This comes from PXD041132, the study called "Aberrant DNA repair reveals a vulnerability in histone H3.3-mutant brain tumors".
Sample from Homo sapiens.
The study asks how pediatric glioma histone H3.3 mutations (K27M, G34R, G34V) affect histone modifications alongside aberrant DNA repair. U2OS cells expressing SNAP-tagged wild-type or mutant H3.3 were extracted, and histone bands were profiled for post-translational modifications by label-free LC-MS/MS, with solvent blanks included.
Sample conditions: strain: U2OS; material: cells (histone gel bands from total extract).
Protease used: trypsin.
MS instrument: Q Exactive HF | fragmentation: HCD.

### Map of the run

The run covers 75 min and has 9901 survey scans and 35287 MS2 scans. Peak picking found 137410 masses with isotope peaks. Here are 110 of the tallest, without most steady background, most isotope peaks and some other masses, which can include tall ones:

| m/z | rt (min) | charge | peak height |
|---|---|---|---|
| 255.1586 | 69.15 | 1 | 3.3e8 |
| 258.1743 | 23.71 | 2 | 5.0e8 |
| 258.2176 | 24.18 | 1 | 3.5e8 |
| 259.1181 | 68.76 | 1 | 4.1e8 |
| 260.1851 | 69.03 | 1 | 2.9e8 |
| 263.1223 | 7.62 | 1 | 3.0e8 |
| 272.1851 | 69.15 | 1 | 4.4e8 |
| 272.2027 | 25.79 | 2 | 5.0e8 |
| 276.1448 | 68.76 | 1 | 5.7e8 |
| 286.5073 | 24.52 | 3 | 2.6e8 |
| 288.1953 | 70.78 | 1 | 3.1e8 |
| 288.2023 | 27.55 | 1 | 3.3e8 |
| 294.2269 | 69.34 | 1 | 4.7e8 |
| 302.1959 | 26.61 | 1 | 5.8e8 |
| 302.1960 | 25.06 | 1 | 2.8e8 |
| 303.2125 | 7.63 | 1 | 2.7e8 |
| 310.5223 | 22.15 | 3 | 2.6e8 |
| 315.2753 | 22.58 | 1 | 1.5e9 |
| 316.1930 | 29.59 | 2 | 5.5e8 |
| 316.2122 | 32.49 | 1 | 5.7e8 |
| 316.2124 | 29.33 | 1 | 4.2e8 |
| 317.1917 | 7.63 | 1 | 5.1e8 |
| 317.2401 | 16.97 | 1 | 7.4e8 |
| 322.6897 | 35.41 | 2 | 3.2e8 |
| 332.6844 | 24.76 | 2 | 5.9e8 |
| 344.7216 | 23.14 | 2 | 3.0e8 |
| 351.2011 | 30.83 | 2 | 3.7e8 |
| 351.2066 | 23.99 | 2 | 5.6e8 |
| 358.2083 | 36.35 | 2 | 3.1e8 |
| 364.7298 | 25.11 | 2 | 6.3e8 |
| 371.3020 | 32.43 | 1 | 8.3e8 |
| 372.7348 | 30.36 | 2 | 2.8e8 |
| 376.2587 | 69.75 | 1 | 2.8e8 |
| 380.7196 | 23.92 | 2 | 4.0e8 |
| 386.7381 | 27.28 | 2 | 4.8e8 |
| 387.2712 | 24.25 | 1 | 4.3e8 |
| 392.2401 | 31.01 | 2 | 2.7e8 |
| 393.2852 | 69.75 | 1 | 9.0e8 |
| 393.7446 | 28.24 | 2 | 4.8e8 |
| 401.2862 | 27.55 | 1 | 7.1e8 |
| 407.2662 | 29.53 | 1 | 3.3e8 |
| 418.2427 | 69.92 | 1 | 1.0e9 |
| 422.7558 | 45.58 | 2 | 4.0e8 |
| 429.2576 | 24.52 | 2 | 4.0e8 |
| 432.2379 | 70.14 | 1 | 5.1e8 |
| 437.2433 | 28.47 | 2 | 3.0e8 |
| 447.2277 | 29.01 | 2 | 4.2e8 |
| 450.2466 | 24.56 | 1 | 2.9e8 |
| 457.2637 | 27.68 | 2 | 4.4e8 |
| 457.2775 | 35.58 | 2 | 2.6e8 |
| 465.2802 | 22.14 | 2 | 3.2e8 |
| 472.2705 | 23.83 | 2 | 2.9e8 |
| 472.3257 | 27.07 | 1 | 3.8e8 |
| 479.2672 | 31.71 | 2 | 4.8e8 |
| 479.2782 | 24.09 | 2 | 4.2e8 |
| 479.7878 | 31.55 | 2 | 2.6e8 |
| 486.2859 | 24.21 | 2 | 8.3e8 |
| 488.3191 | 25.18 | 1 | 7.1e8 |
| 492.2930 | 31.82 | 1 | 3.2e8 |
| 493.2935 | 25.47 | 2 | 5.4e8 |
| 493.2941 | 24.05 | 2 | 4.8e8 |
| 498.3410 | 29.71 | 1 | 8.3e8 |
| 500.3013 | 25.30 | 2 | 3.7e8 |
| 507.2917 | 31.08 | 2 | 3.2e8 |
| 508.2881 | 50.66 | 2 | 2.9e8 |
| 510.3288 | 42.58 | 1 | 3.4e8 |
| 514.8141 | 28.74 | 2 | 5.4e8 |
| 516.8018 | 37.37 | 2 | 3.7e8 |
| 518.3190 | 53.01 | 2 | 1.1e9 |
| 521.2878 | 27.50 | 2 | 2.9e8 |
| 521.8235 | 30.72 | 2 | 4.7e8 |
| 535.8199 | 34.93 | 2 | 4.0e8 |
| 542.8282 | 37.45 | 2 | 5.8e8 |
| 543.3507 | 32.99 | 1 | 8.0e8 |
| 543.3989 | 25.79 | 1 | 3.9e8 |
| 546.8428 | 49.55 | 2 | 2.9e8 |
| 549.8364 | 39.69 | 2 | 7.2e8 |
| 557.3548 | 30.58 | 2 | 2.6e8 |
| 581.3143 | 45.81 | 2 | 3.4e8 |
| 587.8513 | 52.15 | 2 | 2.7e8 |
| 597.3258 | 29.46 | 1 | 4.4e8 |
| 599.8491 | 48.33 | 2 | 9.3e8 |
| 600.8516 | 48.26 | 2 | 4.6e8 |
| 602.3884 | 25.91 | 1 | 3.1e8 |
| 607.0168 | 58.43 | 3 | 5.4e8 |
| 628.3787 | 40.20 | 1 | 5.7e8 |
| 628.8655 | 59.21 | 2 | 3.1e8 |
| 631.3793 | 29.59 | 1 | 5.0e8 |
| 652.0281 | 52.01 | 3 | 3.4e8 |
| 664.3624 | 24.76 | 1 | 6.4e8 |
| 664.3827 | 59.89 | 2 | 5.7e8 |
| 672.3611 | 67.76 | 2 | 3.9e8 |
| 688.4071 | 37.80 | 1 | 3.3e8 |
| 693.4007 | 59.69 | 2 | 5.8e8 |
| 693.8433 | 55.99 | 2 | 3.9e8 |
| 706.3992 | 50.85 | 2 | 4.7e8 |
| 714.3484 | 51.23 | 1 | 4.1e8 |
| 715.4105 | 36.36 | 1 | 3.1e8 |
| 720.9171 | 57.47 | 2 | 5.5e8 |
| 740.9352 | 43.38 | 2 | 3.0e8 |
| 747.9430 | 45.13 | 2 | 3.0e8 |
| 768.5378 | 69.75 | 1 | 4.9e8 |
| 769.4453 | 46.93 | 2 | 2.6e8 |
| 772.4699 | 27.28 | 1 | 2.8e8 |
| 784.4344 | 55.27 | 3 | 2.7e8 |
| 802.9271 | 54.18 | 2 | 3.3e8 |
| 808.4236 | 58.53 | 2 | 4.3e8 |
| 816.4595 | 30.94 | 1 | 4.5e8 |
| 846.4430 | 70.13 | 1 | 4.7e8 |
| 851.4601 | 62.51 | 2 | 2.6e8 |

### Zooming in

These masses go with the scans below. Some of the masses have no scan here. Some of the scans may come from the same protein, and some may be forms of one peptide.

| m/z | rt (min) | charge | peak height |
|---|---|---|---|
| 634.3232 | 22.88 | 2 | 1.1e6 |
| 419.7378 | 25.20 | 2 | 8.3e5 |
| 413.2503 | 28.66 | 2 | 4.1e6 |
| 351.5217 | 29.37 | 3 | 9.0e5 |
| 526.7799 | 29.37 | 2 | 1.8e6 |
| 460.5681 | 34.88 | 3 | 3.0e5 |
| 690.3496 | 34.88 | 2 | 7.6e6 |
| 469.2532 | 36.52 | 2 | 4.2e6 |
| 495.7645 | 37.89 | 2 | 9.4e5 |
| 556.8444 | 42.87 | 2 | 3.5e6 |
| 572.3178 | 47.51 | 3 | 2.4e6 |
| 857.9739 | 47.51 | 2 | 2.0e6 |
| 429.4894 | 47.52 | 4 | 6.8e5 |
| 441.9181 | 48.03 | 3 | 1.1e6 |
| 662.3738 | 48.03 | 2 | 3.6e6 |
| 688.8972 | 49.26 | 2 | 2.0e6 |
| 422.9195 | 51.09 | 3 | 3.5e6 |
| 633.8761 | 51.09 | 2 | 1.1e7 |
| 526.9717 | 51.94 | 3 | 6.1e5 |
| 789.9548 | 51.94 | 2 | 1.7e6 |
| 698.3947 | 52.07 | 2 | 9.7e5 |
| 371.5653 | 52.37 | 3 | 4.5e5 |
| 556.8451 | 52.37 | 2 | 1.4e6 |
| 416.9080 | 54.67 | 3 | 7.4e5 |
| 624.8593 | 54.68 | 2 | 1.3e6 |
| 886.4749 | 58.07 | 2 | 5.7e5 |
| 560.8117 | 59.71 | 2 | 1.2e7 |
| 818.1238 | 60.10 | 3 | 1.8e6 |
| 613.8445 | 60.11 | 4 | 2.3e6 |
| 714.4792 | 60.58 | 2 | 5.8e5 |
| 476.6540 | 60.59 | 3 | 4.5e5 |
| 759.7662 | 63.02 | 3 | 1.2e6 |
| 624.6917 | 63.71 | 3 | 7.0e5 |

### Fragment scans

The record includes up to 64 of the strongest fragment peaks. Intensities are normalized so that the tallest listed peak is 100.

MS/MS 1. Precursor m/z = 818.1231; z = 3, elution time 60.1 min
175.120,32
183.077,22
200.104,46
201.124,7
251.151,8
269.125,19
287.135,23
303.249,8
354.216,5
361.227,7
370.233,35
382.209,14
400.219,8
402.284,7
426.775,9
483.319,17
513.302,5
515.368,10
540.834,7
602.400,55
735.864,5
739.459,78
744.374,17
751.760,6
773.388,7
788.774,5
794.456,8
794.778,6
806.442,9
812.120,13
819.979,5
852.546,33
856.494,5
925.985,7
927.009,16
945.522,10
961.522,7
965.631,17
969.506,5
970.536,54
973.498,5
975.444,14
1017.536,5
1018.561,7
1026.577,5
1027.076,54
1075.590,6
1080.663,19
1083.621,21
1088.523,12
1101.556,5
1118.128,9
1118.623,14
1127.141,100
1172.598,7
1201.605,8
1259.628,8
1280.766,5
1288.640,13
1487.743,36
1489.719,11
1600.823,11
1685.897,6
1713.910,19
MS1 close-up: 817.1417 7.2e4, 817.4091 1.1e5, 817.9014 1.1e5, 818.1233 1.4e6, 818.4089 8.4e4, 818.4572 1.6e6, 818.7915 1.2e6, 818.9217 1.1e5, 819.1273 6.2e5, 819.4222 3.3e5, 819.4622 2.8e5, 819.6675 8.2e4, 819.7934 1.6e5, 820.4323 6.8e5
Proposed peptide: AQSLLSTDREASIDILHSIVKR [almost certain, 99%]
Protein: 26S proteasome non-ATPase regulatory subunit 11 (PSMD11, O00231)
Labelled peaks:
  175.120 y(1)+
  183.077 b(2)-NH3+
  200.104 b(2)+
  201.124 internal-SL
  251.151 internal-LH
  269.125 b(3)-H2O+
  287.135 b(3)+
  361.227 y(6)-H2O++
  370.233 y(6)++
  382.209 b(4)-H2O+
  400.219 b(4)+
  402.284 y(3)+
  426.775 y(7)++
  483.319 y(8)++
  513.302 b(5)+
  515.368 y(4)+
  540.834 y(9)++
  602.400 y(5)+
  735.864 b(14)-NH3++
  739.459 y(6)+
  744.374 b(14)++
  751.760 y(20)+++
  812.120 parent-H2O+++
  852.546 y(7)+
  925.985 b(17)++
  961.522 y(17)-H2O++
  965.631 y(8)+
  969.506 b(18)++
  970.536 y(17)++
  1017.536 b(19)-NH3++
  1018.561 y(18)-NH3++
  1027.076 y(18)++
  1075.590 b(20)++
  1080.663 y(9)+
  1083.621 y(19)++
  1101.556 b(10)+
  1118.128 y(20)-H2O++
  1118.623 y(20)-NH3++
  1127.141 y(20)++
  1172.598 b(11)+
  1259.628 b(12)+
  1280.766 y(11)+
  1487.743 b(14)+
  1600.823 b(15)+
  1713.910 b(16)+

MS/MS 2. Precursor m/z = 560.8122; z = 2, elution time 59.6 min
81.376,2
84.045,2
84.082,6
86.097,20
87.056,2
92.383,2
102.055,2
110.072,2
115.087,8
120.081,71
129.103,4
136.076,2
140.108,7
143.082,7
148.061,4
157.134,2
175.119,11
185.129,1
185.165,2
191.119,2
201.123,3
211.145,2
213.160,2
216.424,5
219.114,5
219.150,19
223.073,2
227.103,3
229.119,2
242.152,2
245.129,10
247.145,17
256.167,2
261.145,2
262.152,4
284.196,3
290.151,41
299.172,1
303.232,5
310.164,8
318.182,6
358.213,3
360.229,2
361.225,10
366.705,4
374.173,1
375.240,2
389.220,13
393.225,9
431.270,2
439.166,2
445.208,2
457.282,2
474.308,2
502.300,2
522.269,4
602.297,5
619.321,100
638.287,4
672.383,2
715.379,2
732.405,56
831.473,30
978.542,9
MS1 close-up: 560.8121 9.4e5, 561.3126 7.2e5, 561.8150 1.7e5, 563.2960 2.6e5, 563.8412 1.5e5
Proposed peptide: AAFVLPEFAR [almost certain, 99%]
Protein: Spermidine synthase (SRM, P19623)
Labelled peaks:
  84.045 imm. E-H2O
  86.097 imm. L/I
  102.055 imm. E
  115.087 a(2)+
  120.081 imm. F
  143.082 b(2)+
  175.119 y(1)+
  185.165 internal-VL-CO
  191.119 internal-AF-CO
  211.145 internal-LP
  213.160 internal-VL
  219.114 internal-AF
  219.150 internal-FV-CO
  227.103 internal-PE
  247.145 internal-FV
  290.151 b(3)+
  310.164 y(5)++
  318.182 internal-AFV
  360.229 internal-FVL
  361.225 a(4)+
  366.705 y(6)++
  374.173 internal-PEF
  389.220 b(4)+
  393.225 y(3)+
  445.208 internal-PEFA
  457.282 internal-FVLP
  474.308 a(5)+
  502.300 b(5)+
  522.269 y(4)+
  602.297 y(5)-NH3+
  619.321 y(5)+
  715.379 y(6)-NH3+
  732.405 y(6)+
  831.473 y(7)+
  978.542 y(8)+

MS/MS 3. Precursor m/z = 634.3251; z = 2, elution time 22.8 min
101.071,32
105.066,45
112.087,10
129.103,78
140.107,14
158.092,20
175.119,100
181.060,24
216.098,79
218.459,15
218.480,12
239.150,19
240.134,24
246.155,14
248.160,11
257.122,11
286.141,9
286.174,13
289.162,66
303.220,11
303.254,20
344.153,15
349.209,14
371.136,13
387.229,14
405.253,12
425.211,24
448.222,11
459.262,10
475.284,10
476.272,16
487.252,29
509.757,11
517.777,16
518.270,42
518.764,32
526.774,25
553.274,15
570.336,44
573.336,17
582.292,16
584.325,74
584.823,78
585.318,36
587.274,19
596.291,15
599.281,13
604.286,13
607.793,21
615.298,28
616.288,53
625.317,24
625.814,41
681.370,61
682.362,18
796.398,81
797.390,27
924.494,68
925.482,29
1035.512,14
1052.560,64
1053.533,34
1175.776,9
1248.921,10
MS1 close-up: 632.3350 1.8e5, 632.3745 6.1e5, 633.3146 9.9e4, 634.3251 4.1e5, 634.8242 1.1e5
Proposed peptide: SQQKDKQSYR [almost certain, 99%]
Protein: Bifunctional phosphoribosylaminoimidazole carboxylase/phosphoribosylaminoimidazole succinocarboxamide synthetase (PAICS, P22234)
Labelled peaks:
  101.071 imm. Q
  112.087 imm. R-NH3
  158.092 y(1)-NH3+
  175.119 y(1)+
  216.098 b(2)+
  344.153 b(3)+
  425.211 y(3)+
  517.777 y(8)-H2O++
  518.270 y(8)-NH3++
  526.774 y(8)++
  553.274 y(4)+
  582.292 y(9)-NH3++
  587.274 b(5)+
  625.317 parent-H2O++
  625.814 parent-NH3++
  681.370 y(5)+
  796.398 y(6)+
  924.494 y(7)+
  1035.512 y(8)-NH3+
  1052.560 y(8)+

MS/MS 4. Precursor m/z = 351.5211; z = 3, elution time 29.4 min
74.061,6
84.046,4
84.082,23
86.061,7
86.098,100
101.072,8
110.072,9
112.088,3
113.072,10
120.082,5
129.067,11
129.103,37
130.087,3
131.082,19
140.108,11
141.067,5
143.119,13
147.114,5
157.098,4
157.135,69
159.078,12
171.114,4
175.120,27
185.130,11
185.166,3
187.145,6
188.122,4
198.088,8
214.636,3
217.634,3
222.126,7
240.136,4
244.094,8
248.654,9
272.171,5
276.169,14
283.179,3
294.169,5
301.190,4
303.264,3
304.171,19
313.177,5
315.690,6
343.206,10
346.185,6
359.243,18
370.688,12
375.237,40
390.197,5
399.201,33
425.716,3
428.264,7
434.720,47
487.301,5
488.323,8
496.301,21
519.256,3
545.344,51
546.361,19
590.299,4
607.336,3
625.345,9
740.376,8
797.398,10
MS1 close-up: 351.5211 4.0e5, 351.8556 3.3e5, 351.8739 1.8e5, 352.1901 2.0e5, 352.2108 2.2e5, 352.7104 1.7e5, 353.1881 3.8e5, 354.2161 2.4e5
Proposed peptide: AIAGDEHK(prop)R [highly likely, 90%]
Protein: Serine/threonine-protein phosphatase 5 (PPP5C, P53041)
Labelled peaks:
  84.046 imm. E-H2O
  86.098 imm. L/I
  101.072 internal-AG-CO
  110.072 imm. H
  112.088 imm. R-NH3
  129.067 internal-AG
  157.135 a(2)+
  175.120 y(1)+
  185.130 b(2)+
  244.094 internal-AGD
  248.654 y(3)++
  304.171 y(4)-H2O++
  313.177 y(4)++
  359.243 y(2)+
  370.688 y(5)++
  390.197 y(6)-H2O++
  399.201 y(6)++
  425.716 y(7)-H2O++
  434.720 y(7)++
  496.301 y(3)+
  607.336 y(4)-H2O+
  625.345 y(4)+
  740.376 y(5)+
  797.398 y(6)+

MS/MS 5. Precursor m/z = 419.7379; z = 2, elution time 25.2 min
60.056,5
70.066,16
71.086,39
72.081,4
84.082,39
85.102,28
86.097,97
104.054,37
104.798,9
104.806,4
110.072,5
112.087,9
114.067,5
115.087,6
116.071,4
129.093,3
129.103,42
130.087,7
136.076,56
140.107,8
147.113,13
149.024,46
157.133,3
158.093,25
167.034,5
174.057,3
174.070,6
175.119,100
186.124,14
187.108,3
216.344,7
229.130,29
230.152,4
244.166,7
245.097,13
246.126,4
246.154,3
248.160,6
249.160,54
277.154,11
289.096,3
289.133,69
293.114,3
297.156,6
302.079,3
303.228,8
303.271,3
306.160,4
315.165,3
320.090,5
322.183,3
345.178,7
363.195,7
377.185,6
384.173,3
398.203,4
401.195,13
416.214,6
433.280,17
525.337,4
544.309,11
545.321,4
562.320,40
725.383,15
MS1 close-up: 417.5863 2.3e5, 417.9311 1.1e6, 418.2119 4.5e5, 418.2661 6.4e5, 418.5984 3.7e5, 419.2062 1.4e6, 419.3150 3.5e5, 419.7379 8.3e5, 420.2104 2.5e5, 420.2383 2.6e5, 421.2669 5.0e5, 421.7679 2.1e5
Proposed peptide: LYEGKTK [almost certain, 98%]
Protein: Bifunctional phosphoribosylaminoimidazole carboxylase/phosphoribosylaminoimidazole succinocarboxamide synthetase (PAICS, P22234)
Labelled peaks:
  84.082 imm. K-NH3
  86.097 imm. L/I
  129.103 y(1)-H2O+
  130.087 y(1)-NH3+
  136.076 imm. Y
  147.113 y(1)+
  230.152 y(2)-H2O+
  248.160 y(2)+
  249.160 a(2)+
  277.154 b(2)+
  297.156 internal-EGK-H2O
  315.165 internal-EGK
  363.195 y(6)++
  416.214 internal-EGKT
  433.280 y(4)+
  544.309 y(5)-H2O+
  562.320 y(5)+
  725.383 y(6)+

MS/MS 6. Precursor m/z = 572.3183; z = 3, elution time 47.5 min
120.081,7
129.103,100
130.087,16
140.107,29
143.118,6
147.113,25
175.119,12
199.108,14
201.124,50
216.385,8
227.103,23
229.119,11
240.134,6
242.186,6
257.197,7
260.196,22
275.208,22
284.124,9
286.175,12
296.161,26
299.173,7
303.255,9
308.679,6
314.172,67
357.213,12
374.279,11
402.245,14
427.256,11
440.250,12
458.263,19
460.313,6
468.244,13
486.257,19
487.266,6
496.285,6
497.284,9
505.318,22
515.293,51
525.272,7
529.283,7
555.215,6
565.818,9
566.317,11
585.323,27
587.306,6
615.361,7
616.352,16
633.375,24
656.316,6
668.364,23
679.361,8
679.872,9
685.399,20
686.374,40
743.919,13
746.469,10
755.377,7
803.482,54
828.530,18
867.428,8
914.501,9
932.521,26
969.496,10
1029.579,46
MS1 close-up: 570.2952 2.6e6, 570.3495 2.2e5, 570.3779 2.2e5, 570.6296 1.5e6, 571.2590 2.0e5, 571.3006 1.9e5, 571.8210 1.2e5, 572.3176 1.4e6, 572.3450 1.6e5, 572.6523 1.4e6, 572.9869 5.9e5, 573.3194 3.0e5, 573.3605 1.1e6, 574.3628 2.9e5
Proposed peptide: DLKEVTPEGLQMVKK [almost certain, 99%]
Protein: Bifunctional phosphoribosylaminoimidazole carboxylase/phosphoribosylaminoimidazole succinocarboxamide synthetase (PAICS, P22234)
Labelled peaks:
  129.103 y(1)-H2O+
  130.087 y(1)-NH3+
  147.113 y(1)+
  199.108 internal-TP
  201.124 a(2)+
  227.103 internal-PE
  229.119 b(2)+
  242.186 internal-LK
  257.197 y(2)-H2O+
  275.208 y(2)+
  284.124 internal-PEG
  299.173 internal-GLQ
  308.679 y(5)-NH3++
  357.213 b(3)+
  374.279 y(3)+
  402.245 y(7)++
  458.263 a(4)+
  468.244 b(4)-H2O+
  486.257 b(4)+
  496.285 y(13)+++
  505.318 y(4)+
  515.293 y(9)++
  565.818 y(10)++
  566.317 parent-H2O+++
  585.323 b(5)+
  616.352 y(5)-NH3+
  633.375 y(5)+
  668.364 b(6)-H2O+
  679.872 y(12)++
  686.374 b(6)+
  743.919 y(13)++
  746.469 y(6)+
  803.482 y(7)+
  932.521 y(8)+
  969.496 b(9)+
  1029.579 y(9)+

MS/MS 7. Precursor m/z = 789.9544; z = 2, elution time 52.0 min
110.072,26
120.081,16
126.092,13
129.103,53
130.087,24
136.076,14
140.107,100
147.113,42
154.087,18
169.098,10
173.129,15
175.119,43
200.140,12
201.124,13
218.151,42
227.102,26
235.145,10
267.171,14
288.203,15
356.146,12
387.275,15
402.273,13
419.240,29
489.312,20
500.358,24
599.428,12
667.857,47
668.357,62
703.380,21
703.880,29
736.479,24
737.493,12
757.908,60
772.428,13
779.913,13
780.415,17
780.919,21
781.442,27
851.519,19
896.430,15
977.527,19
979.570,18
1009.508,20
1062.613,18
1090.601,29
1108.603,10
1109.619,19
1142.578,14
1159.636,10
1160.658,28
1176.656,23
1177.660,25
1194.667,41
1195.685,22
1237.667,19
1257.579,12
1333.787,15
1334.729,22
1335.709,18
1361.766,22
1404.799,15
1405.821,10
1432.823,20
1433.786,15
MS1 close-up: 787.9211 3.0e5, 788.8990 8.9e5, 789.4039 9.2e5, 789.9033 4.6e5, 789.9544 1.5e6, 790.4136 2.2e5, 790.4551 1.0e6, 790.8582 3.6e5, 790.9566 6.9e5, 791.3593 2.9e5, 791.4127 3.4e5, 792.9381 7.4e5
Proposed peptide: YVRPFLNSISK(prop)AK [highly likely, 90%]
Protein: 26S proteasome non-ATPase regulatory subunit 11 (PSMD11, O00231)
Labelled peaks:
  120.081 imm. F
  129.103 y(1)-H2O+
  130.087 y(1)-NH3+
  136.076 imm. Y
  147.113 y(1)+
  200.140 y(2)-H2O+
  201.124 y(2)-NH3+
  218.151 y(2)+
  235.145 a(2)+
  402.273 y(3)+
  419.240 b(3)+
  489.312 y(4)+
  781.442 parent-NH3++
  977.527 b(8)+
  1062.613 a(9)+
  1090.601 b(9)+
  1159.636 b(10)-H2O+
  1160.658 y(10)+
  1361.766 b(11)+
  1404.799 a(12)+
  1432.823 b(12)+

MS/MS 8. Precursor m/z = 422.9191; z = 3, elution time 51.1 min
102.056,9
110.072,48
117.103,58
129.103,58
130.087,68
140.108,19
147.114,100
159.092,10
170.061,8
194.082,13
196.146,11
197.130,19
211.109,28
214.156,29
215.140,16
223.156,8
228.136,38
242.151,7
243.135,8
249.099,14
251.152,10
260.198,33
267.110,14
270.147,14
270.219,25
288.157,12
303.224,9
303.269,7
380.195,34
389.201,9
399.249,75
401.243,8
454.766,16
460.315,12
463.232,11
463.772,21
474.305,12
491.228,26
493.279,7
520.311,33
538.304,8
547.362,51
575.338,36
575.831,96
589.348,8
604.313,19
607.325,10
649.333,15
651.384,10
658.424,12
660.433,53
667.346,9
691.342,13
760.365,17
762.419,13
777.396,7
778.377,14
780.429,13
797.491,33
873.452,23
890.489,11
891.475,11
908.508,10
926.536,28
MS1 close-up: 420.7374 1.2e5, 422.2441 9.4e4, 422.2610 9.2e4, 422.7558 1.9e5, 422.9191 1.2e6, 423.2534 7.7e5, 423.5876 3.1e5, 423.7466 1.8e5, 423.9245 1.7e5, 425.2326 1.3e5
Proposed peptide: VQIEHISSLIK [almost certain, 99%]
Protein: 26S proteasome non-ATPase regulatory subunit 11 (PSMD11, O00231)
Labelled peaks:
  102.056 imm. E
  110.072 imm. H
  129.103 y(1)-H2O+
  130.087 y(1)-NH3+
  147.114 y(1)+
  211.109 b(2)-NH3+
  214.156 internal-QI-CO
  215.140 internal-IE-CO
  223.156 internal-HI-CO
  228.136 b(2)+
  242.151 internal-QI
  243.135 internal-IE
  249.099 internal-EH-H2O
  251.152 internal-HI
  260.198 y(2)+
  267.110 internal-EH
  270.147 internal-ISS-H2O
  288.157 internal-ISS
  380.195 internal-IEH
  399.249 y(7)++
  401.243 internal-ISSL
  454.766 y(8)-H2O++
  460.315 y(4)+
  463.772 y(8)++
  493.279 internal-IEHI
  520.311 y(9)++
  575.338 y(10)-H2O++
  575.831 y(10)-NH3++
  607.325 b(5)+
  660.433 y(6)+
  797.491 y(7)+
  926.536 y(8)+

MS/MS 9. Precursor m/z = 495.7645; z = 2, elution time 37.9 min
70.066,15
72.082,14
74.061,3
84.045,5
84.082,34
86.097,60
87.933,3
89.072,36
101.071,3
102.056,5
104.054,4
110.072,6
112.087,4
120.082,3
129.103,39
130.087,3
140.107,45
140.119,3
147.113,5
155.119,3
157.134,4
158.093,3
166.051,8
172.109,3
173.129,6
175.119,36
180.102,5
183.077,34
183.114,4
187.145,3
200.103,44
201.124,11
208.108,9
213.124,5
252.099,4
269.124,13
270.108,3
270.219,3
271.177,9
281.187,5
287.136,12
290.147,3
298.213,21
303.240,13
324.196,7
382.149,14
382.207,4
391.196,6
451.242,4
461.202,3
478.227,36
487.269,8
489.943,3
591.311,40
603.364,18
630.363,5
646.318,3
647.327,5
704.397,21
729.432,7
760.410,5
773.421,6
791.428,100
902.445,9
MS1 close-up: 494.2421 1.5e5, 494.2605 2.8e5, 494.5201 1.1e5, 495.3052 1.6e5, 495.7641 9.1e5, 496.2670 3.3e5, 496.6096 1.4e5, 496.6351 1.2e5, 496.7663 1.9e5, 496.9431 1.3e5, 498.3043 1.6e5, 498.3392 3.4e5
Relative to scan 1, this peptide measures about 1461.83 Da lighter. Recurring here: scan 1's b(2)+, b(3)+ and y(1)+.
Proposed peptide: AQSLLSTDR [almost certain, 99%]
Protein: 26S proteasome non-ATPase regulatory subunit 11 (PSMD11, O00231)
Labelled peaks:
  74.061 imm. T
  84.045 imm. Q-NH3
  86.097 imm. L/I
  101.071 imm. Q
  112.087 imm. R-NH3
  158.093 y(1)-NH3+
  172.109 a(2)+
  173.129 internal-SL-CO
  175.119 y(1)+
  183.077 b(2)-NH3+
  183.114 internal-SL-H2O
  200.103 b(2)+
  201.124 internal-SL
  269.124 b(3)-H2O+
  270.108 b(3)-NH3+
  287.136 b(3)+
  290.147 y(2)+
  382.207 b(4)-H2O+
  391.196 y(3)+
  451.242 y(8)-H2O++
  461.202 y(4)-NH3+
  478.227 y(4)+
  591.311 y(5)+
  704.397 y(6)+
  773.421 y(7)-H2O+
  791.428 y(7)+

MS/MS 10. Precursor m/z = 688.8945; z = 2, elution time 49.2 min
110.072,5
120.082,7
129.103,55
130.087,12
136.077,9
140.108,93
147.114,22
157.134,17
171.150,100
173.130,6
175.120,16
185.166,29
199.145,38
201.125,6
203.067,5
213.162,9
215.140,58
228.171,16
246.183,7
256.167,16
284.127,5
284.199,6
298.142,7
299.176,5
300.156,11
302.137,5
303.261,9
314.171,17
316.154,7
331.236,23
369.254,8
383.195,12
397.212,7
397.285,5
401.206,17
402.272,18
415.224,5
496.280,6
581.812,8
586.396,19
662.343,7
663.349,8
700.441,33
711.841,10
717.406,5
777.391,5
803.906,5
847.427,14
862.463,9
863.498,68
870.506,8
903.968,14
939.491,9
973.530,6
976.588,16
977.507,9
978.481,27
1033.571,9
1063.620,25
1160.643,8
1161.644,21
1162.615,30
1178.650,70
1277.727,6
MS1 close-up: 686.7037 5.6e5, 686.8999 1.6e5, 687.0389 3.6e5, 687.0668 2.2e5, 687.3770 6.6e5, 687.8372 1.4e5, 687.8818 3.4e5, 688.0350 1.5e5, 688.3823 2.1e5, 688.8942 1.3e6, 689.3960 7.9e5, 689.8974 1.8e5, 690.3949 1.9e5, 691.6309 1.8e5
Proposed peptide: VVDSLYNK(prop)AK(prop)K [highly likely, 90%]
Protein: 26S proteasome non-ATPase regulatory subunit 11 (PSMD11, O00231)
Labelled peaks:
  129.103 y(1)-H2O+
  130.087 y(1)-NH3+
  136.077 imm. Y
  147.114 y(1)+
  171.150 a(2)+
  173.130 internal-SL-CO
  199.145 b(2)+
  201.125 internal-SL
  203.067 internal-DS
  228.171 internal-K(prop)A-CO
  256.167 internal-K(prop)A
  284.127 internal-VDS-H2O
  298.142 internal-DSL-H2O
  302.137 internal-VDS
  314.171 b(3)+
  316.154 internal-DSL
  331.236 y(2)+
  383.195 b(4)-H2O+
  401.206 b(4)+
  402.272 y(3)+
  415.224 internal-VDSL
  496.280 b(5)-H2O+
  586.396 y(4)+
  700.441 y(5)+
  863.498 y(6)+
  976.588 y(7)+
  1063.620 y(8)+
  1160.643 y(9)-H2O+
  1178.650 y(9)+
  1277.727 y(10)+

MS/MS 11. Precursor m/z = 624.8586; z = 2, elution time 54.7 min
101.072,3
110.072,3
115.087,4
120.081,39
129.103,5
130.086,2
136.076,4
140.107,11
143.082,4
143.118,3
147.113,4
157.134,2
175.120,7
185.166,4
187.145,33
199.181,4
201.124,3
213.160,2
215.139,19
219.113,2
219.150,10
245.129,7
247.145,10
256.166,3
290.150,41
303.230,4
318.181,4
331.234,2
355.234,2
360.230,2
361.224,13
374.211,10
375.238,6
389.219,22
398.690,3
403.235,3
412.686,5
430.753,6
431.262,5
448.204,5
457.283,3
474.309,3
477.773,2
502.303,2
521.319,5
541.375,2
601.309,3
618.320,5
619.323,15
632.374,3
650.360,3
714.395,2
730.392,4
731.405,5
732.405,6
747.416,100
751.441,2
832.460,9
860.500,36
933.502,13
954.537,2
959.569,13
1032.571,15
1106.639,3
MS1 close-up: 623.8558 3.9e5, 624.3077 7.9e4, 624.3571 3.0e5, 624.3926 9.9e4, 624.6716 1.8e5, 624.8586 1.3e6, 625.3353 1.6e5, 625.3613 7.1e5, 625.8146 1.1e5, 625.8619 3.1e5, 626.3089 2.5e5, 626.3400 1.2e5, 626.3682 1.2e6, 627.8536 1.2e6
Against scan 2, this peptide measures about 128.09 Da heavier. The peaks in common include that scan's b(2)+, b(3)+, b(4)+ and b(5)+. Shifted by that mass, divided by the ion's charge: scan 2's y(3)+ to 521.319 (y(4)+ here), y(4)+ to 650.360 (y(5)+ here), y(5)+ to 747.416 (y(6)+ here), y(5)++ to 374.211 (y(6)++ here), y(6)+ to 860.500 (y(7)+ here).
Proposed peptide: AAFVLPEFARK [almost certain, 99%]
Protein: Spermidine synthase (SRM, P19623)
Labelled peaks:
  115.087 a(2)+
  120.081 imm. F
  129.103 y(1)-H2O+
  130.086 y(1)-NH3+
  143.082 b(2)+
  147.113 y(1)+
  185.166 internal-VL-CO
  213.160 internal-VL
  219.113 internal-AF
  219.150 internal-FV-CO
  247.145 internal-FV
  290.150 b(3)+
  318.181 internal-AFV
  360.230 internal-FVL
  361.224 a(4)+
  374.211 y(6)++
  389.219 b(4)+
  430.753 y(7)++
  457.283 internal-FVLP
  474.309 a(5)+
  502.303 b(5)+
  521.319 y(4)+
  601.309 internal-PEFAR
  650.360 y(5)+
  730.392 y(6)-NH3+
  747.416 y(6)+
  860.500 y(7)+
  959.569 y(8)+
  1106.639 y(9)+

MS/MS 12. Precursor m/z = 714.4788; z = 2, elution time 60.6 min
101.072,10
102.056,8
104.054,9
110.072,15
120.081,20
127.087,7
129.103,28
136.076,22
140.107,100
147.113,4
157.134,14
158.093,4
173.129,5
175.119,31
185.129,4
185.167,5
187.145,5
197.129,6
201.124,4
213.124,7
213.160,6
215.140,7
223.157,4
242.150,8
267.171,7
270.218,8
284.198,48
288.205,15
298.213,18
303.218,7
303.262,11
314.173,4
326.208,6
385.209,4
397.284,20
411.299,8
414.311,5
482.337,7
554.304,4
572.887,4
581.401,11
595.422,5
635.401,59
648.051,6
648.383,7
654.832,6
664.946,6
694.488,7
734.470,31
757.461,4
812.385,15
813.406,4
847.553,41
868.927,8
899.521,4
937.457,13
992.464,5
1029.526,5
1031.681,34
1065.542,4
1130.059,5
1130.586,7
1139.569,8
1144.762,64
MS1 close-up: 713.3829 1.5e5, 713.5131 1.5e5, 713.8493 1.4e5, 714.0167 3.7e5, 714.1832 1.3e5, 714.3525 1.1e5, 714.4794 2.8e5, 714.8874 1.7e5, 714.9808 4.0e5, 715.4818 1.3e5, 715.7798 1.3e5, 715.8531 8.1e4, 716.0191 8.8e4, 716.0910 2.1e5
Proposed peptide: VK(prop)LK(prop)IVPHLLR [highly likely, 90%]
Protein: Proteasome adapter and scaffold protein ECM29 (ECPAS, Q5VYK3)
Labelled peaks:
  110.072 imm. H
  158.093 y(1)-NH3+
  175.119 y(1)+
  185.167 internal-IV-CO
  197.129 internal-VP
  213.160 internal-IV
  267.171 b(2)-NH3+
  270.218 internal-K(prop)L-CO
  284.198 b(2)+
  288.205 y(2)+
  298.213 internal-K(prop)L
  397.284 b(3)+
  411.299 internal-LK(prop)I
  482.337 internal-K(prop)LK(prop)
  572.887 y(9)++
  581.401 b(4)+
  595.422 internal-K(prop)LK(prop)I
  635.401 y(5)+
  664.946 y(10)++
  694.488 b(5)+
  734.470 y(6)+
  847.553 y(7)+
  1031.681 y(8)+
  1144.762 y(9)+

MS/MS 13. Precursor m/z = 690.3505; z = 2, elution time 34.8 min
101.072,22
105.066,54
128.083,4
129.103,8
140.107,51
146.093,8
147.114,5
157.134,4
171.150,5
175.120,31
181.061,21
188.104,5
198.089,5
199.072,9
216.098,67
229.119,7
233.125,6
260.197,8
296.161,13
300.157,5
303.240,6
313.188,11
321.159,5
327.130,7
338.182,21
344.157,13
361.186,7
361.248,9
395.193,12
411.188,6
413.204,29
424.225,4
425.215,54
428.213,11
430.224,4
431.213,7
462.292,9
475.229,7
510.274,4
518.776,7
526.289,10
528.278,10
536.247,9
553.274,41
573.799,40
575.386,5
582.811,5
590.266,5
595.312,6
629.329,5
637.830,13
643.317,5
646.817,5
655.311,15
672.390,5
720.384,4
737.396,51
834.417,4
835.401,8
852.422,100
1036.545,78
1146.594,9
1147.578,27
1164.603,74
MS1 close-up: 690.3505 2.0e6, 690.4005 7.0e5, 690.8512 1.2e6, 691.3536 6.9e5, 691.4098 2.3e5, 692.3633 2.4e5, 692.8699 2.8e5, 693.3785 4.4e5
Relative to scan 3, the neutral mass is about 112.05 Da heavier. Shared peaks include that scan's b(2)+, b(3)+, y(1)+, y(3)+ and y(4)+. Moved by the same mass, divided by the ion's charge: scan 3's y(7)+ to 1036.545, y(8)+ to 1164.603, y(8)++ to 582.811.
Proposed peptide: SQQK(prop)DK(prop)QSYR [highly likely, 90%]
Protein: Bifunctional phosphoribosylaminoimidazole carboxylase/phosphoribosylaminoimidazole succinocarboxamide synthetase (PAICS, P22234)
Labelled peaks:
  101.072 imm. Q
  175.120 y(1)+
  188.104 a(2)+
  198.089 b(2)-H2O+
  199.072 b(2)-NH3+
  216.098 b(2)+
  300.157 internal-K(prop)D
  313.188 internal-QK(prop)
  321.159 y(2)-NH3+
  327.130 b(3)-NH3+
  338.182 y(2)+
  344.157 b(3)+
  425.215 y(3)+
  428.213 internal-QK(prop)D
  518.776 y(7)++
  528.278 b(4)+
  536.247 y(4)-NH3+
  553.274 y(4)+
  573.799 y(8)-H2O++
  582.811 y(8)++
  637.830 y(9)-H2O++
  737.396 y(5)+
  834.417 y(6)-H2O+
  835.401 y(6)-NH3+
  852.422 y(6)+
  1036.545 y(7)+
  1146.594 y(8)-H2O+
  1147.578 y(8)-NH3+
  1164.603 y(8)+

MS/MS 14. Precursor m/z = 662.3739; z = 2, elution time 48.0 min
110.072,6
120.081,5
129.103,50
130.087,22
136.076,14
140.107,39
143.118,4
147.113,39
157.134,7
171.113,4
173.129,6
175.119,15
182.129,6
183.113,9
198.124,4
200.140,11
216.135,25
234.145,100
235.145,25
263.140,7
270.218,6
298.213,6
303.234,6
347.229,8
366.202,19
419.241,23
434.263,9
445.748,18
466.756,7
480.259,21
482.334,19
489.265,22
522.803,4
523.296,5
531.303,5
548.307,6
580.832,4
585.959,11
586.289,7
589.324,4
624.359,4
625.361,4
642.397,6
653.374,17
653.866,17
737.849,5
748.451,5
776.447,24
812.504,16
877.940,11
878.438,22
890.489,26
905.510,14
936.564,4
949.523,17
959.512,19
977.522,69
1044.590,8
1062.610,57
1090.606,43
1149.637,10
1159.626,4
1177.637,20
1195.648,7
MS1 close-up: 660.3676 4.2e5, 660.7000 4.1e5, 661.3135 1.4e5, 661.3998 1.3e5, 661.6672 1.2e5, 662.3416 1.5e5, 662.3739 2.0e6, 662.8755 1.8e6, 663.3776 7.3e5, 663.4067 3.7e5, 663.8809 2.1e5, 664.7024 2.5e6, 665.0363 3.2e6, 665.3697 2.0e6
Relative to scan 7, the neutral mass is about 255.16 Da lighter. Shared peaks include that scan's b(3)+, b(8)+, b(9)+ and y(1)+. Shifted by that mass: that scan's b(12)+ to 1177.637 (b(10)+ here), y(4)+ to 234.145 (y(2)+ here), y(10)+ to 905.510 (y(8)+ here).
Proposed peptide: YVRPFLNSISK [almost certain, 99%]
Protein: 26S proteasome non-ATPase regulatory subunit 11 (PSMD11, O00231)
Labelled peaks:
  120.081 imm. F
  129.103 y(1)-H2O+
  130.087 y(1)-NH3+
  136.076 imm. Y
  147.113 y(1)+
  216.135 y(2)-H2O+
  234.145 y(2)+
  235.145 a(2)+
  263.140 b(2)+
  347.229 y(3)+
  419.241 b(3)+
  434.263 y(4)+
  445.748 b(7)++
  480.259 b(8)-H2O++
  489.265 b(8)++
  548.307 y(5)+
  589.324 b(10)++
  653.374 parent-H2O++
  653.866 parent-NH3++
  748.451 a(6)+
  776.447 b(6)+
  890.489 b(7)+
  905.510 y(8)+
  949.523 a(8)+
  959.512 b(8)-H2O+
  977.522 b(8)+
  1044.590 y(9)-NH3+
  1062.610 a(9)+
  1090.606 b(9)+
  1149.637 a(10)+
  1159.626 b(10)-H2O+
  1177.637 b(10)+

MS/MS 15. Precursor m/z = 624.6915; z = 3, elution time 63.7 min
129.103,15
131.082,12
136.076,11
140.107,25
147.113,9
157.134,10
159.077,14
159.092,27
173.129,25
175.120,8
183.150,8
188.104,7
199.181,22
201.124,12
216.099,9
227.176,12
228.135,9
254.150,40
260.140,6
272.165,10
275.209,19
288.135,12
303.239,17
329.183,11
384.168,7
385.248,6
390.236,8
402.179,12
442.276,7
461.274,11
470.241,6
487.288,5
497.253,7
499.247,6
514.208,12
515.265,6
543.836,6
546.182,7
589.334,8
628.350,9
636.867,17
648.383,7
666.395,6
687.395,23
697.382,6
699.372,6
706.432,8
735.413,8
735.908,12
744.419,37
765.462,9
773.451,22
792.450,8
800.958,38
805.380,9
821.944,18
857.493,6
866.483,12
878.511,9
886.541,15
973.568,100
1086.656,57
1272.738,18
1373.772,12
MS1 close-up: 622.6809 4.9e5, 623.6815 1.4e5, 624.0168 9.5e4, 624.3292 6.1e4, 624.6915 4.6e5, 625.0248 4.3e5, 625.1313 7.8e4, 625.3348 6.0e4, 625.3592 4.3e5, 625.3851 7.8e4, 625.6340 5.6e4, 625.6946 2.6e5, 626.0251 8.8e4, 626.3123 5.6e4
Proposed peptide: ASILNTWISLK(prop)QADKK [highly likely, 90%]
Protein: Bifunctional phosphoribosylaminoimidazole carboxylase/phosphoribosylaminoimidazole succinocarboxamide synthetase (PAICS, P22234)
Labelled peaks:
  129.103 y(1)-H2O+
  131.082 a(2)+
  147.113 y(1)+
  159.077 b(2)+
  159.092 imm. W
  173.129 internal-SI-CO
  188.104 internal-NT-CO
  199.181 internal-IL-CO
  201.124 internal-SI
  216.099 internal-NT
  227.176 internal-IL
  228.135 internal-LN
  254.150 b(3)-H2O+
  260.140 internal-TW-CO
  272.165 b(3)+
  275.209 y(2)+
  288.135 internal-TW
  329.183 internal-LNT
  384.168 internal-NTW-H2O
  385.248 b(4)+
  390.236 y(3)+
  402.179 internal-NTW
  461.274 y(4)+
  487.288 y(8)++
  515.265 internal-LNTW
  543.836 y(9)++
  589.334 y(5)+
  628.350 y(10)-NH3++
  636.867 y(10)++
  687.395 y(11)++
  735.413 y(12)-H2O++
  735.908 y(12)-NH3++
  744.419 y(12)++
  773.451 y(6)+
  792.450 y(13)-NH3++
  800.958 y(13)++
  857.493 y(14)++
  886.541 y(7)+
  973.568 y(8)+
  1086.656 y(9)+
  1272.738 y(10)+
  1373.772 y(11)+

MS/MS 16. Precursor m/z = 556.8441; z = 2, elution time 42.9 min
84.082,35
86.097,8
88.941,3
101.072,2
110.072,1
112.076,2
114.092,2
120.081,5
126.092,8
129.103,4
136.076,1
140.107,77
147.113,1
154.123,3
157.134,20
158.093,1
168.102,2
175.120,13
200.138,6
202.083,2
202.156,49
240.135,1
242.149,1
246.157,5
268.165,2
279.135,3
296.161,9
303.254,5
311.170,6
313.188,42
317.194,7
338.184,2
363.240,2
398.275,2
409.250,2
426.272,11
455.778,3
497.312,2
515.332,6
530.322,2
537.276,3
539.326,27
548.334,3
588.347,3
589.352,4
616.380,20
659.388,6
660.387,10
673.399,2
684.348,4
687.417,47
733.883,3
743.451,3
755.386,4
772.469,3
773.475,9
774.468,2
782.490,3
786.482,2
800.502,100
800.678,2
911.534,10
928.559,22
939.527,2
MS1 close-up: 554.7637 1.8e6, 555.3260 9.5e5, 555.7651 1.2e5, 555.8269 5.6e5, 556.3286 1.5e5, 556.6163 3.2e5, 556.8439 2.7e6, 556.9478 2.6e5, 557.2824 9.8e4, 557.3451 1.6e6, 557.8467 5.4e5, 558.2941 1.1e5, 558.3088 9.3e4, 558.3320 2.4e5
Proposed peptide: LQAIAEK(prop)RK [highly likely, 85%]
Protein: Paralemmin-1 (PALM, O75781) (or a close relative)
Labelled peaks:
  84.082 imm. K-NH3
  86.097 imm. L/I
  101.072 imm. Q
  129.103 y(1)-H2O+
  147.113 y(1)+
  242.149 b(2)+
  296.161 b(3)-NH3+
  313.188 b(3)+
  398.275 a(4)+
  409.250 b(4)-NH3+
  426.272 b(4)+
  497.312 b(5)+
  548.334 parent-NH3++
  616.380 y(4)+
  687.417 y(5)+
  782.490 y(6)-H2O+
  800.502 y(6)+

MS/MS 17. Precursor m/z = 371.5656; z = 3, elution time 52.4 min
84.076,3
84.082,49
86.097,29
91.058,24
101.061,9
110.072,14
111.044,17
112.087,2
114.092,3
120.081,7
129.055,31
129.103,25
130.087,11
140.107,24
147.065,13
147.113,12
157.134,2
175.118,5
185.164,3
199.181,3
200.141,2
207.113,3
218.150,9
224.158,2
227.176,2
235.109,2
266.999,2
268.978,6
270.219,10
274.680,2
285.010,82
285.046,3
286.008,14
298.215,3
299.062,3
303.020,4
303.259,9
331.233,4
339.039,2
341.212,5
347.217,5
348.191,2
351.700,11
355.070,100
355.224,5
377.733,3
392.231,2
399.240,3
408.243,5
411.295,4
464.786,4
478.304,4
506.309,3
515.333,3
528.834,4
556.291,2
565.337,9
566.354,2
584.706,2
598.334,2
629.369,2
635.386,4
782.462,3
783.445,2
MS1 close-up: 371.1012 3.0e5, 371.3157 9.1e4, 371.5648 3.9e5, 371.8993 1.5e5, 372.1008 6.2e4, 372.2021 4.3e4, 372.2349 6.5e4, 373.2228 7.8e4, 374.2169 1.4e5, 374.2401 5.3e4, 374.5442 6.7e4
Proposed peptide: K(prop)LLHSFLAK [highly likely, 90%]
Protein: Acyl-coenzyme A thioesterase 9, mitochondrial (ACOT9, Q9Y305)
Labelled peaks:
  84.082 imm. K-NH3
  86.097 imm. L/I
  110.072 imm. H
  120.081 imm. F
  129.103 y(1)-H2O+
  130.087 y(1)-NH3+
  147.113 y(1)+
  157.134 a(1)+
  200.141 y(2)-H2O+
  218.150 y(2)+
  270.219 a(2)+
  274.680 b(4)++
  298.215 b(2)+
  331.233 y(3)+
  348.191 internal-SFL
  351.700 y(6)++
  399.240 y(7)-H2O++
  408.243 y(7)++
  411.295 b(3)+
  464.786 y(8)++
  478.304 y(4)+
  565.337 y(5)+
  635.386 b(5)+
  782.462 b(6)+

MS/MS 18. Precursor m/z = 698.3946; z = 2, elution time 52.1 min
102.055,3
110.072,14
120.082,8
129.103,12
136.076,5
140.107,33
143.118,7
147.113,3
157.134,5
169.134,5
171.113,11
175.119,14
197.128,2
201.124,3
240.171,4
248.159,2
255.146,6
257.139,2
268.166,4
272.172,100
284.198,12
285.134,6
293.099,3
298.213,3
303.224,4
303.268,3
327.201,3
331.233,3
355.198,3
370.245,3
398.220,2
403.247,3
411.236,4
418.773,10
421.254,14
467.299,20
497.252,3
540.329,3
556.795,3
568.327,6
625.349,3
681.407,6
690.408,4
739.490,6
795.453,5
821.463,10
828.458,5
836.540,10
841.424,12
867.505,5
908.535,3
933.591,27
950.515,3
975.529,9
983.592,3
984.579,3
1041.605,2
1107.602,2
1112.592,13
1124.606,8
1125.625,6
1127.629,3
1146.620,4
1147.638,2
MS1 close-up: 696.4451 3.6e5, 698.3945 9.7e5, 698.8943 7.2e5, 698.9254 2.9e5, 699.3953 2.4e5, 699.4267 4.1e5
Proposed peptide: VK(prop)HFLNITDPR [highly likely, 90%]
Protein: Sideroflexin-2 (SFXN2, Q96NB2)
Labelled peaks:
  110.072 imm. H
  120.082 imm. F
  175.119 y(1)+
  255.146 y(2)-NH3+
  257.139 internal-HF-CO
  272.172 y(2)+
  284.198 b(2)+
  285.134 internal-HF
  398.220 internal-HFL
  403.247 b(3)-H2O+
  421.254 b(3)+
  540.329 a(4)+
  556.795 y(9)++
  568.327 b(4)+
  681.407 b(5)+
  795.453 b(6)+
  828.458 y(7)+
  908.535 b(7)+
  975.529 y(8)+
  1112.592 y(9)+
  1124.606 b(9)+

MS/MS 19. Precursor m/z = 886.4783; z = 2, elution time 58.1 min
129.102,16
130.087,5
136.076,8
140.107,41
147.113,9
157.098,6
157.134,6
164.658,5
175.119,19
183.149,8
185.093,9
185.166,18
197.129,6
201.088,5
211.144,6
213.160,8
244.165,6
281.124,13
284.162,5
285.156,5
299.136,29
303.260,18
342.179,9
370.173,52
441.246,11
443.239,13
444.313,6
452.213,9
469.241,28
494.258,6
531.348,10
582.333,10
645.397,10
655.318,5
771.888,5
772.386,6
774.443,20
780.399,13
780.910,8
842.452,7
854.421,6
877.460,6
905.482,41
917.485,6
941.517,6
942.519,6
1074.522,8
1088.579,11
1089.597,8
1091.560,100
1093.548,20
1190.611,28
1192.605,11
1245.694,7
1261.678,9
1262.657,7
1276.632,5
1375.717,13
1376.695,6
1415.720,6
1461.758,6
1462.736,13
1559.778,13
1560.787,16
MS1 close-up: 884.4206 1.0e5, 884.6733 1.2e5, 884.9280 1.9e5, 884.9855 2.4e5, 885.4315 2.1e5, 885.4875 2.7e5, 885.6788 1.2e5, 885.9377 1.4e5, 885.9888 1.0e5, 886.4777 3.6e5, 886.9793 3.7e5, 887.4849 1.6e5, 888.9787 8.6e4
Proposed peptide: VLPSNAVWMENSK(prop)LK [highly likely, 90%]
Protein: Acyl-coenzyme A thioesterase 9, mitochondrial (ACOT9, Q9Y305)
Labelled peaks:
  129.102 y(1)-H2O+
  130.087 y(1)-NH3+
  147.113 y(1)+
  157.098 internal-PS-CO
  183.149 internal-LP-CO
  185.093 internal-PS
  185.166 a(2)+
  211.144 internal-LP
  213.160 b(2)+
  281.124 internal-PSN-H2O
  285.156 internal-NAV
  299.136 internal-PSN
  370.173 internal-PSNA
  444.313 y(3)+
  469.241 internal-PSNAV
  494.258 b(5)-NH3+
  531.348 y(4)+
  582.333 b(6)+
  645.397 y(5)+
  655.318 internal-PSNAVW
  771.888 y(13)-NH3++
  772.386 y(13)-NH3++ isotope
  774.443 y(6)+
  780.399 y(13)++
  877.460 parent-H2O++
  905.482 y(7)+
  1074.522 y(8)-NH3+
  1091.560 y(8)+
  1190.611 y(9)+
  1261.678 y(10)+
  1375.717 y(11)+
  1462.736 y(12)+
  1559.778 y(13)+
  1560.787 y(13)+ isotope

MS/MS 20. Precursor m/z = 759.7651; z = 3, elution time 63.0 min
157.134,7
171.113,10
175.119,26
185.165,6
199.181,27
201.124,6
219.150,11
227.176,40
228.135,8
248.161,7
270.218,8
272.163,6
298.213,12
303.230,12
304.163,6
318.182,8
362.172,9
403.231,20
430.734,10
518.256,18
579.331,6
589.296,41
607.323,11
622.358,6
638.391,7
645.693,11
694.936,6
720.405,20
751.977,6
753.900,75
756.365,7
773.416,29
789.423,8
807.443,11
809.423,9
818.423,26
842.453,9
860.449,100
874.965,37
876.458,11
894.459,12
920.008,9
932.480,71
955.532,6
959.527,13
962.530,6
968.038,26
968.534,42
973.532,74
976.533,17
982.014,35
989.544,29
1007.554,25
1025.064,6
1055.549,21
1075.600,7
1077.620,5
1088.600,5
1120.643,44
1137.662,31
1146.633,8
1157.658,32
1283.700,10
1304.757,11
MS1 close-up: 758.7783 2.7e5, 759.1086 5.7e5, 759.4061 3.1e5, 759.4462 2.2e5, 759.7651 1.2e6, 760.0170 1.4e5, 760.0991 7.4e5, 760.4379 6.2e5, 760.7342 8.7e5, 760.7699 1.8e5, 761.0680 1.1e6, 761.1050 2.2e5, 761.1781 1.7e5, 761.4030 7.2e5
Against scan 8, this peptide measures about 1010.54 Da heavier. Recurring here: that scan's b(2)+ and b(5)+. Shifted by that mass: scan 8's y(1)+ to 1157.658 (y(9)+ here).
Proposed peptide: VQIEHISSLIK(prop)LSK(prop)ADVER [highly likely, 90%]
Protein: 26S proteasome non-ATPase regulatory subunit 11 (PSMD11, O00231)
Labelled peaks:
  175.119 y(1)+
  199.181 internal-LI-CO
  201.124 internal-IS
  227.176 internal-LI
  228.135 b(2)+
  270.218 internal-IK(prop)-CO
  272.163 internal-SK(prop)
  298.213 internal-IK(prop)
  304.163 y(2)+
  403.231 y(3)+
  430.734 y(7)++
  518.256 y(4)+
  579.331 y(9)++
  589.296 y(5)+
  607.323 b(5)+
  720.405 b(6)+
  773.416 y(6)+
  789.423 b(7)-H2O+
  807.443 b(7)+
  860.449 y(7)+
  876.458 b(8)-H2O+
  955.532 y(8)-H2O+
  973.532 y(8)+
  989.544 b(9)-H2O+
  1007.554 b(9)+
  1120.643 b(10)+
  1157.658 y(9)+
  1304.757 b(11)+

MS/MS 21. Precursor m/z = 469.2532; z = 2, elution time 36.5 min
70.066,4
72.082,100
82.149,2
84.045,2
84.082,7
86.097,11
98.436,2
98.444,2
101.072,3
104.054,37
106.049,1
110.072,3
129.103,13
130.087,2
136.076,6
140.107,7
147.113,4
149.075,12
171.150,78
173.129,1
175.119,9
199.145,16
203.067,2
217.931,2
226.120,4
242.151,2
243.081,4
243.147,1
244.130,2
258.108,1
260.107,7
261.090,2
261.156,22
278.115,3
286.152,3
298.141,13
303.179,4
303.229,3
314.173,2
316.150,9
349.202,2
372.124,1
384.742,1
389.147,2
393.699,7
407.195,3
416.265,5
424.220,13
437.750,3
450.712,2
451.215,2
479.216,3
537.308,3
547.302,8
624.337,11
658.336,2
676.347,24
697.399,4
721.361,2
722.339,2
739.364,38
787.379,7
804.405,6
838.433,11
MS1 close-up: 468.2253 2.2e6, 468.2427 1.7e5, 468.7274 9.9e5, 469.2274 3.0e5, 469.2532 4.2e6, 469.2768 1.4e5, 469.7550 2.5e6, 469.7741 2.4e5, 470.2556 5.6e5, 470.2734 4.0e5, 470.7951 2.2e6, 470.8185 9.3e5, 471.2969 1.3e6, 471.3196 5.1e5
Against scan 10, this peptide measures about 439.28 Da lighter. The peaks in common include that scan's b(2)+, b(3)+ and y(1)+. Moved by the same mass: scan 10's y(5)+ to 261.156 (y(2)+ here), y(6)+ to 424.220 (y(3)+ here), y(7)+ to 537.308 (y(4)+ here), y(8)+ to 624.337 (y(5)+ here), y(9)+ to 739.364 (y(6)+ here).
Proposed peptide: VVDSLYNK [almost certain, 99%]
Protein: 26S proteasome non-ATPase regulatory subunit 11 (PSMD11, O00231)
Labelled peaks:
  72.082 imm. V
  84.082 imm. K-NH3
  86.097 imm. L/I
  129.103 y(1)-H2O+
  130.087 y(1)-NH3+
  136.076 imm. Y
  147.113 y(1)+
  171.150 a(2)+
  199.145 b(2)+
  203.067 internal-DS
  243.147 y(2)-H2O+
  244.130 y(2)-NH3+
  261.156 y(2)+
  278.115 internal-YN
  298.141 internal-DSL-H2O
  314.173 b(3)+
  316.150 internal-DSL
  407.195 y(3)-NH3+
  424.220 y(3)+
  479.216 internal-DSLY
  537.308 y(4)+
  624.337 y(5)+
  721.361 y(6)-H2O+
  722.339 y(6)-NH3+
  739.364 y(6)+
  838.433 y(7)+

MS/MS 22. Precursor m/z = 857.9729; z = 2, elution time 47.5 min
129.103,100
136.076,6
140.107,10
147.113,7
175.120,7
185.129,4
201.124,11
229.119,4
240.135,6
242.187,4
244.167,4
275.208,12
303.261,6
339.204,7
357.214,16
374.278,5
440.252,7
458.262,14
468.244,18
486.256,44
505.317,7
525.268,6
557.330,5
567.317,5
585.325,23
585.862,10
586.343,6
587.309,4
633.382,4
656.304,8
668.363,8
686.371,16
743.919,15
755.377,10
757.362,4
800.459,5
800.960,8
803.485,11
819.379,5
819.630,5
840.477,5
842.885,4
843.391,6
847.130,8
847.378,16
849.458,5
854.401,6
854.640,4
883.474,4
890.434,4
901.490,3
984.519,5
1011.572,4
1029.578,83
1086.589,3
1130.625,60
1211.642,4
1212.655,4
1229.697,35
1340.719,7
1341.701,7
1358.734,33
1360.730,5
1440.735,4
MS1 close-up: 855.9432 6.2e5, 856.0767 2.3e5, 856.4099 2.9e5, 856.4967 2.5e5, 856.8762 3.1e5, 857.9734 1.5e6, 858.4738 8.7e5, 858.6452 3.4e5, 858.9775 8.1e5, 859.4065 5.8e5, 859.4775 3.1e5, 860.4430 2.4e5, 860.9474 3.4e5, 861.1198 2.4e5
The same neutral mass as scan 6, at another charge and at about the same time. Shared peaks include scan 6's y(1)+, y(2)+, y(3)+, y(4)+, y(5)+, y(7)+, y(9)+ and y(13)++.
Proposed peptide: DLKEVTPEGLQMVKK [almost certain, 99%]
Protein: Bifunctional phosphoribosylaminoimidazole carboxylase/phosphoribosylaminoimidazole succinocarboxamide synthetase (PAICS, P22234)
Labelled peaks:
  129.103 y(1)-H2O+
  147.113 y(1)+
  201.124 a(2)+
  229.119 b(2)+
  242.187 internal-LK
  275.208 y(2)+
  339.204 b(3)-H2O+
  357.214 b(3)+
  374.278 y(3)+
  458.262 a(4)+
  468.244 b(4)-H2O+
  486.256 b(4)+
  505.317 y(4)+
  525.268 internal-PEGLQ
  557.330 a(5)+
  567.317 b(5)-H2O+
  585.325 b(5)+
  633.382 y(5)+
  656.304 internal-PEGLQM
  668.363 b(6)-H2O+
  686.371 b(6)+
  743.919 y(13)++
  800.459 y(14)++
  800.960 y(14)++ isotope
  803.485 y(7)+
  849.458 parent-NH3++
  1011.572 y(9)-H2O+
  1029.578 y(9)+
  1130.625 y(10)+
  1229.697 y(11)+
  1340.719 y(12)-H2O+
  1341.701 y(12)-NH3+
  1358.734 y(12)+
  1440.735 b(13)+

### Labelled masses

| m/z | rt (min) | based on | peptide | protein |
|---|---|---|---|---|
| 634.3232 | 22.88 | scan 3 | SQQKDKQSYR | PAICS |
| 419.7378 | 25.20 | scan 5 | LYEGKTK | PAICS |
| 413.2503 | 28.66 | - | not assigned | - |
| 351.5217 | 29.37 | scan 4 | AIAGDEHK(prop)R | PPP5C |
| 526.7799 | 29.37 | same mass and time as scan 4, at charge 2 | AIAGDEHK(prop)R | PPP5C |
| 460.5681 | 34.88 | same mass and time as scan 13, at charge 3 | SQQK(prop)DK(prop)QSYR | PAICS |
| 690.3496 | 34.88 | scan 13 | SQQK(prop)DK(prop)QSYR | PAICS |
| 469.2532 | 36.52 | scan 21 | VVDSLYNK | PSMD11 |
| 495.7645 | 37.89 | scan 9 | AQSLLSTDR | PSMD11 |
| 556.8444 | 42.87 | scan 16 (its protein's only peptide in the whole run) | LQAIAEK(prop)RK | PALM (or a close relative) (rests on one peptide) |
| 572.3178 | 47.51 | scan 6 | DLKEVTPEGLQMVKK | PAICS |
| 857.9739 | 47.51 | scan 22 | DLKEVTPEGLQMVKK | PAICS |
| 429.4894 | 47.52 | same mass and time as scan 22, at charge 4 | DLKEVTPEGLQMVKK | PAICS |
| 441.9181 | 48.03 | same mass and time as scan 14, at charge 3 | YVRPFLNSISK | PSMD11 |
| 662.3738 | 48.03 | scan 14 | YVRPFLNSISK | PSMD11 |
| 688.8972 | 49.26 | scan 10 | VVDSLYNK(prop)AK(prop)K | PSMD11 |
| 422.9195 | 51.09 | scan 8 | VQIEHISSLIK | PSMD11 |
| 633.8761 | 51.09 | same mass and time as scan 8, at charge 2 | VQIEHISSLIK | PSMD11 |
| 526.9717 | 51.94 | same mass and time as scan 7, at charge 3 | YVRPFLNSISK(prop)AK | PSMD11 |
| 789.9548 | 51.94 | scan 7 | YVRPFLNSISK(prop)AK | PSMD11 |
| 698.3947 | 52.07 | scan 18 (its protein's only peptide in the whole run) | VK(prop)HFLNITDPR | SFXN2 (rests on one peptide) |
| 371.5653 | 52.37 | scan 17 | K(prop)LLHSFLAK | ACOT9 |
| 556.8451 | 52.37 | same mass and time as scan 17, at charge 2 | K(prop)LLHSFLAK | ACOT9 |
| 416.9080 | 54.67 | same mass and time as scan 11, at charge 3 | AAFVLPEFARK | SRM |
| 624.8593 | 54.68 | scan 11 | AAFVLPEFARK | SRM |
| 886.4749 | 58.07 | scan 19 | VLPSNAVWMENSK(prop)LK | ACOT9 |
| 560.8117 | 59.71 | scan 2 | AAFVLPEFAR | SRM |
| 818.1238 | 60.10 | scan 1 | AQSLLSTDREASIDILHSIVKR | PSMD11 |
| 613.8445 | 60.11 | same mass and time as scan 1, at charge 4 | AQSLLSTDREASIDILHSIVKR | PSMD11 |
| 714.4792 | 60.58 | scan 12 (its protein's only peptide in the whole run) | VK(prop)LK(prop)IVPHLLR | ECPAS (rests on one peptide) |
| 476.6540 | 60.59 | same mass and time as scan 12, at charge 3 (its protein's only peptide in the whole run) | VK(prop)LK(prop)IVPHLLR | ECPAS (rests on one peptide) |
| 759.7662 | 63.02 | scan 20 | VQIEHISSLIK(prop)LSK(prop)ADVER | PSMD11 |
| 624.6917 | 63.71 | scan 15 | ASILNTWISLK(prop)QADKK | PAICS |

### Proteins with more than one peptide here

- Scans 1, 7, 8, 9, 10, 14, 20 and 21: 8 peptides of 26S proteasome non-ATPase regulatory subunit 11 (PSMD11, O00231). These scans cover residues 12-33, 72-84, 345-363 and 410-420 of its 422 residues.
- Scans 2 and 11: 2 peptides of Spermidine synthase (SRM, P19623). These scans cover residues 286-296 of its 302 residues.
- Scans 3, 5, 6, 13, 15 and 22: 4 peptides of Bifunctional phosphoribosylaminoimidazole carboxylase/phosphoribosylaminoimidazole succinocarboxamide synthetase (PAICS, P22234). These scans cover residues 13-19, 223-247 and 404-419 of its 425 residues.
- Scans 17 and 19: 2 peptides of Acyl-coenzyme A thioesterase 9, mitochondrial (ACOT9, Q9Y305). These scans cover residues 65-73 and 280-294 of its 439 residues.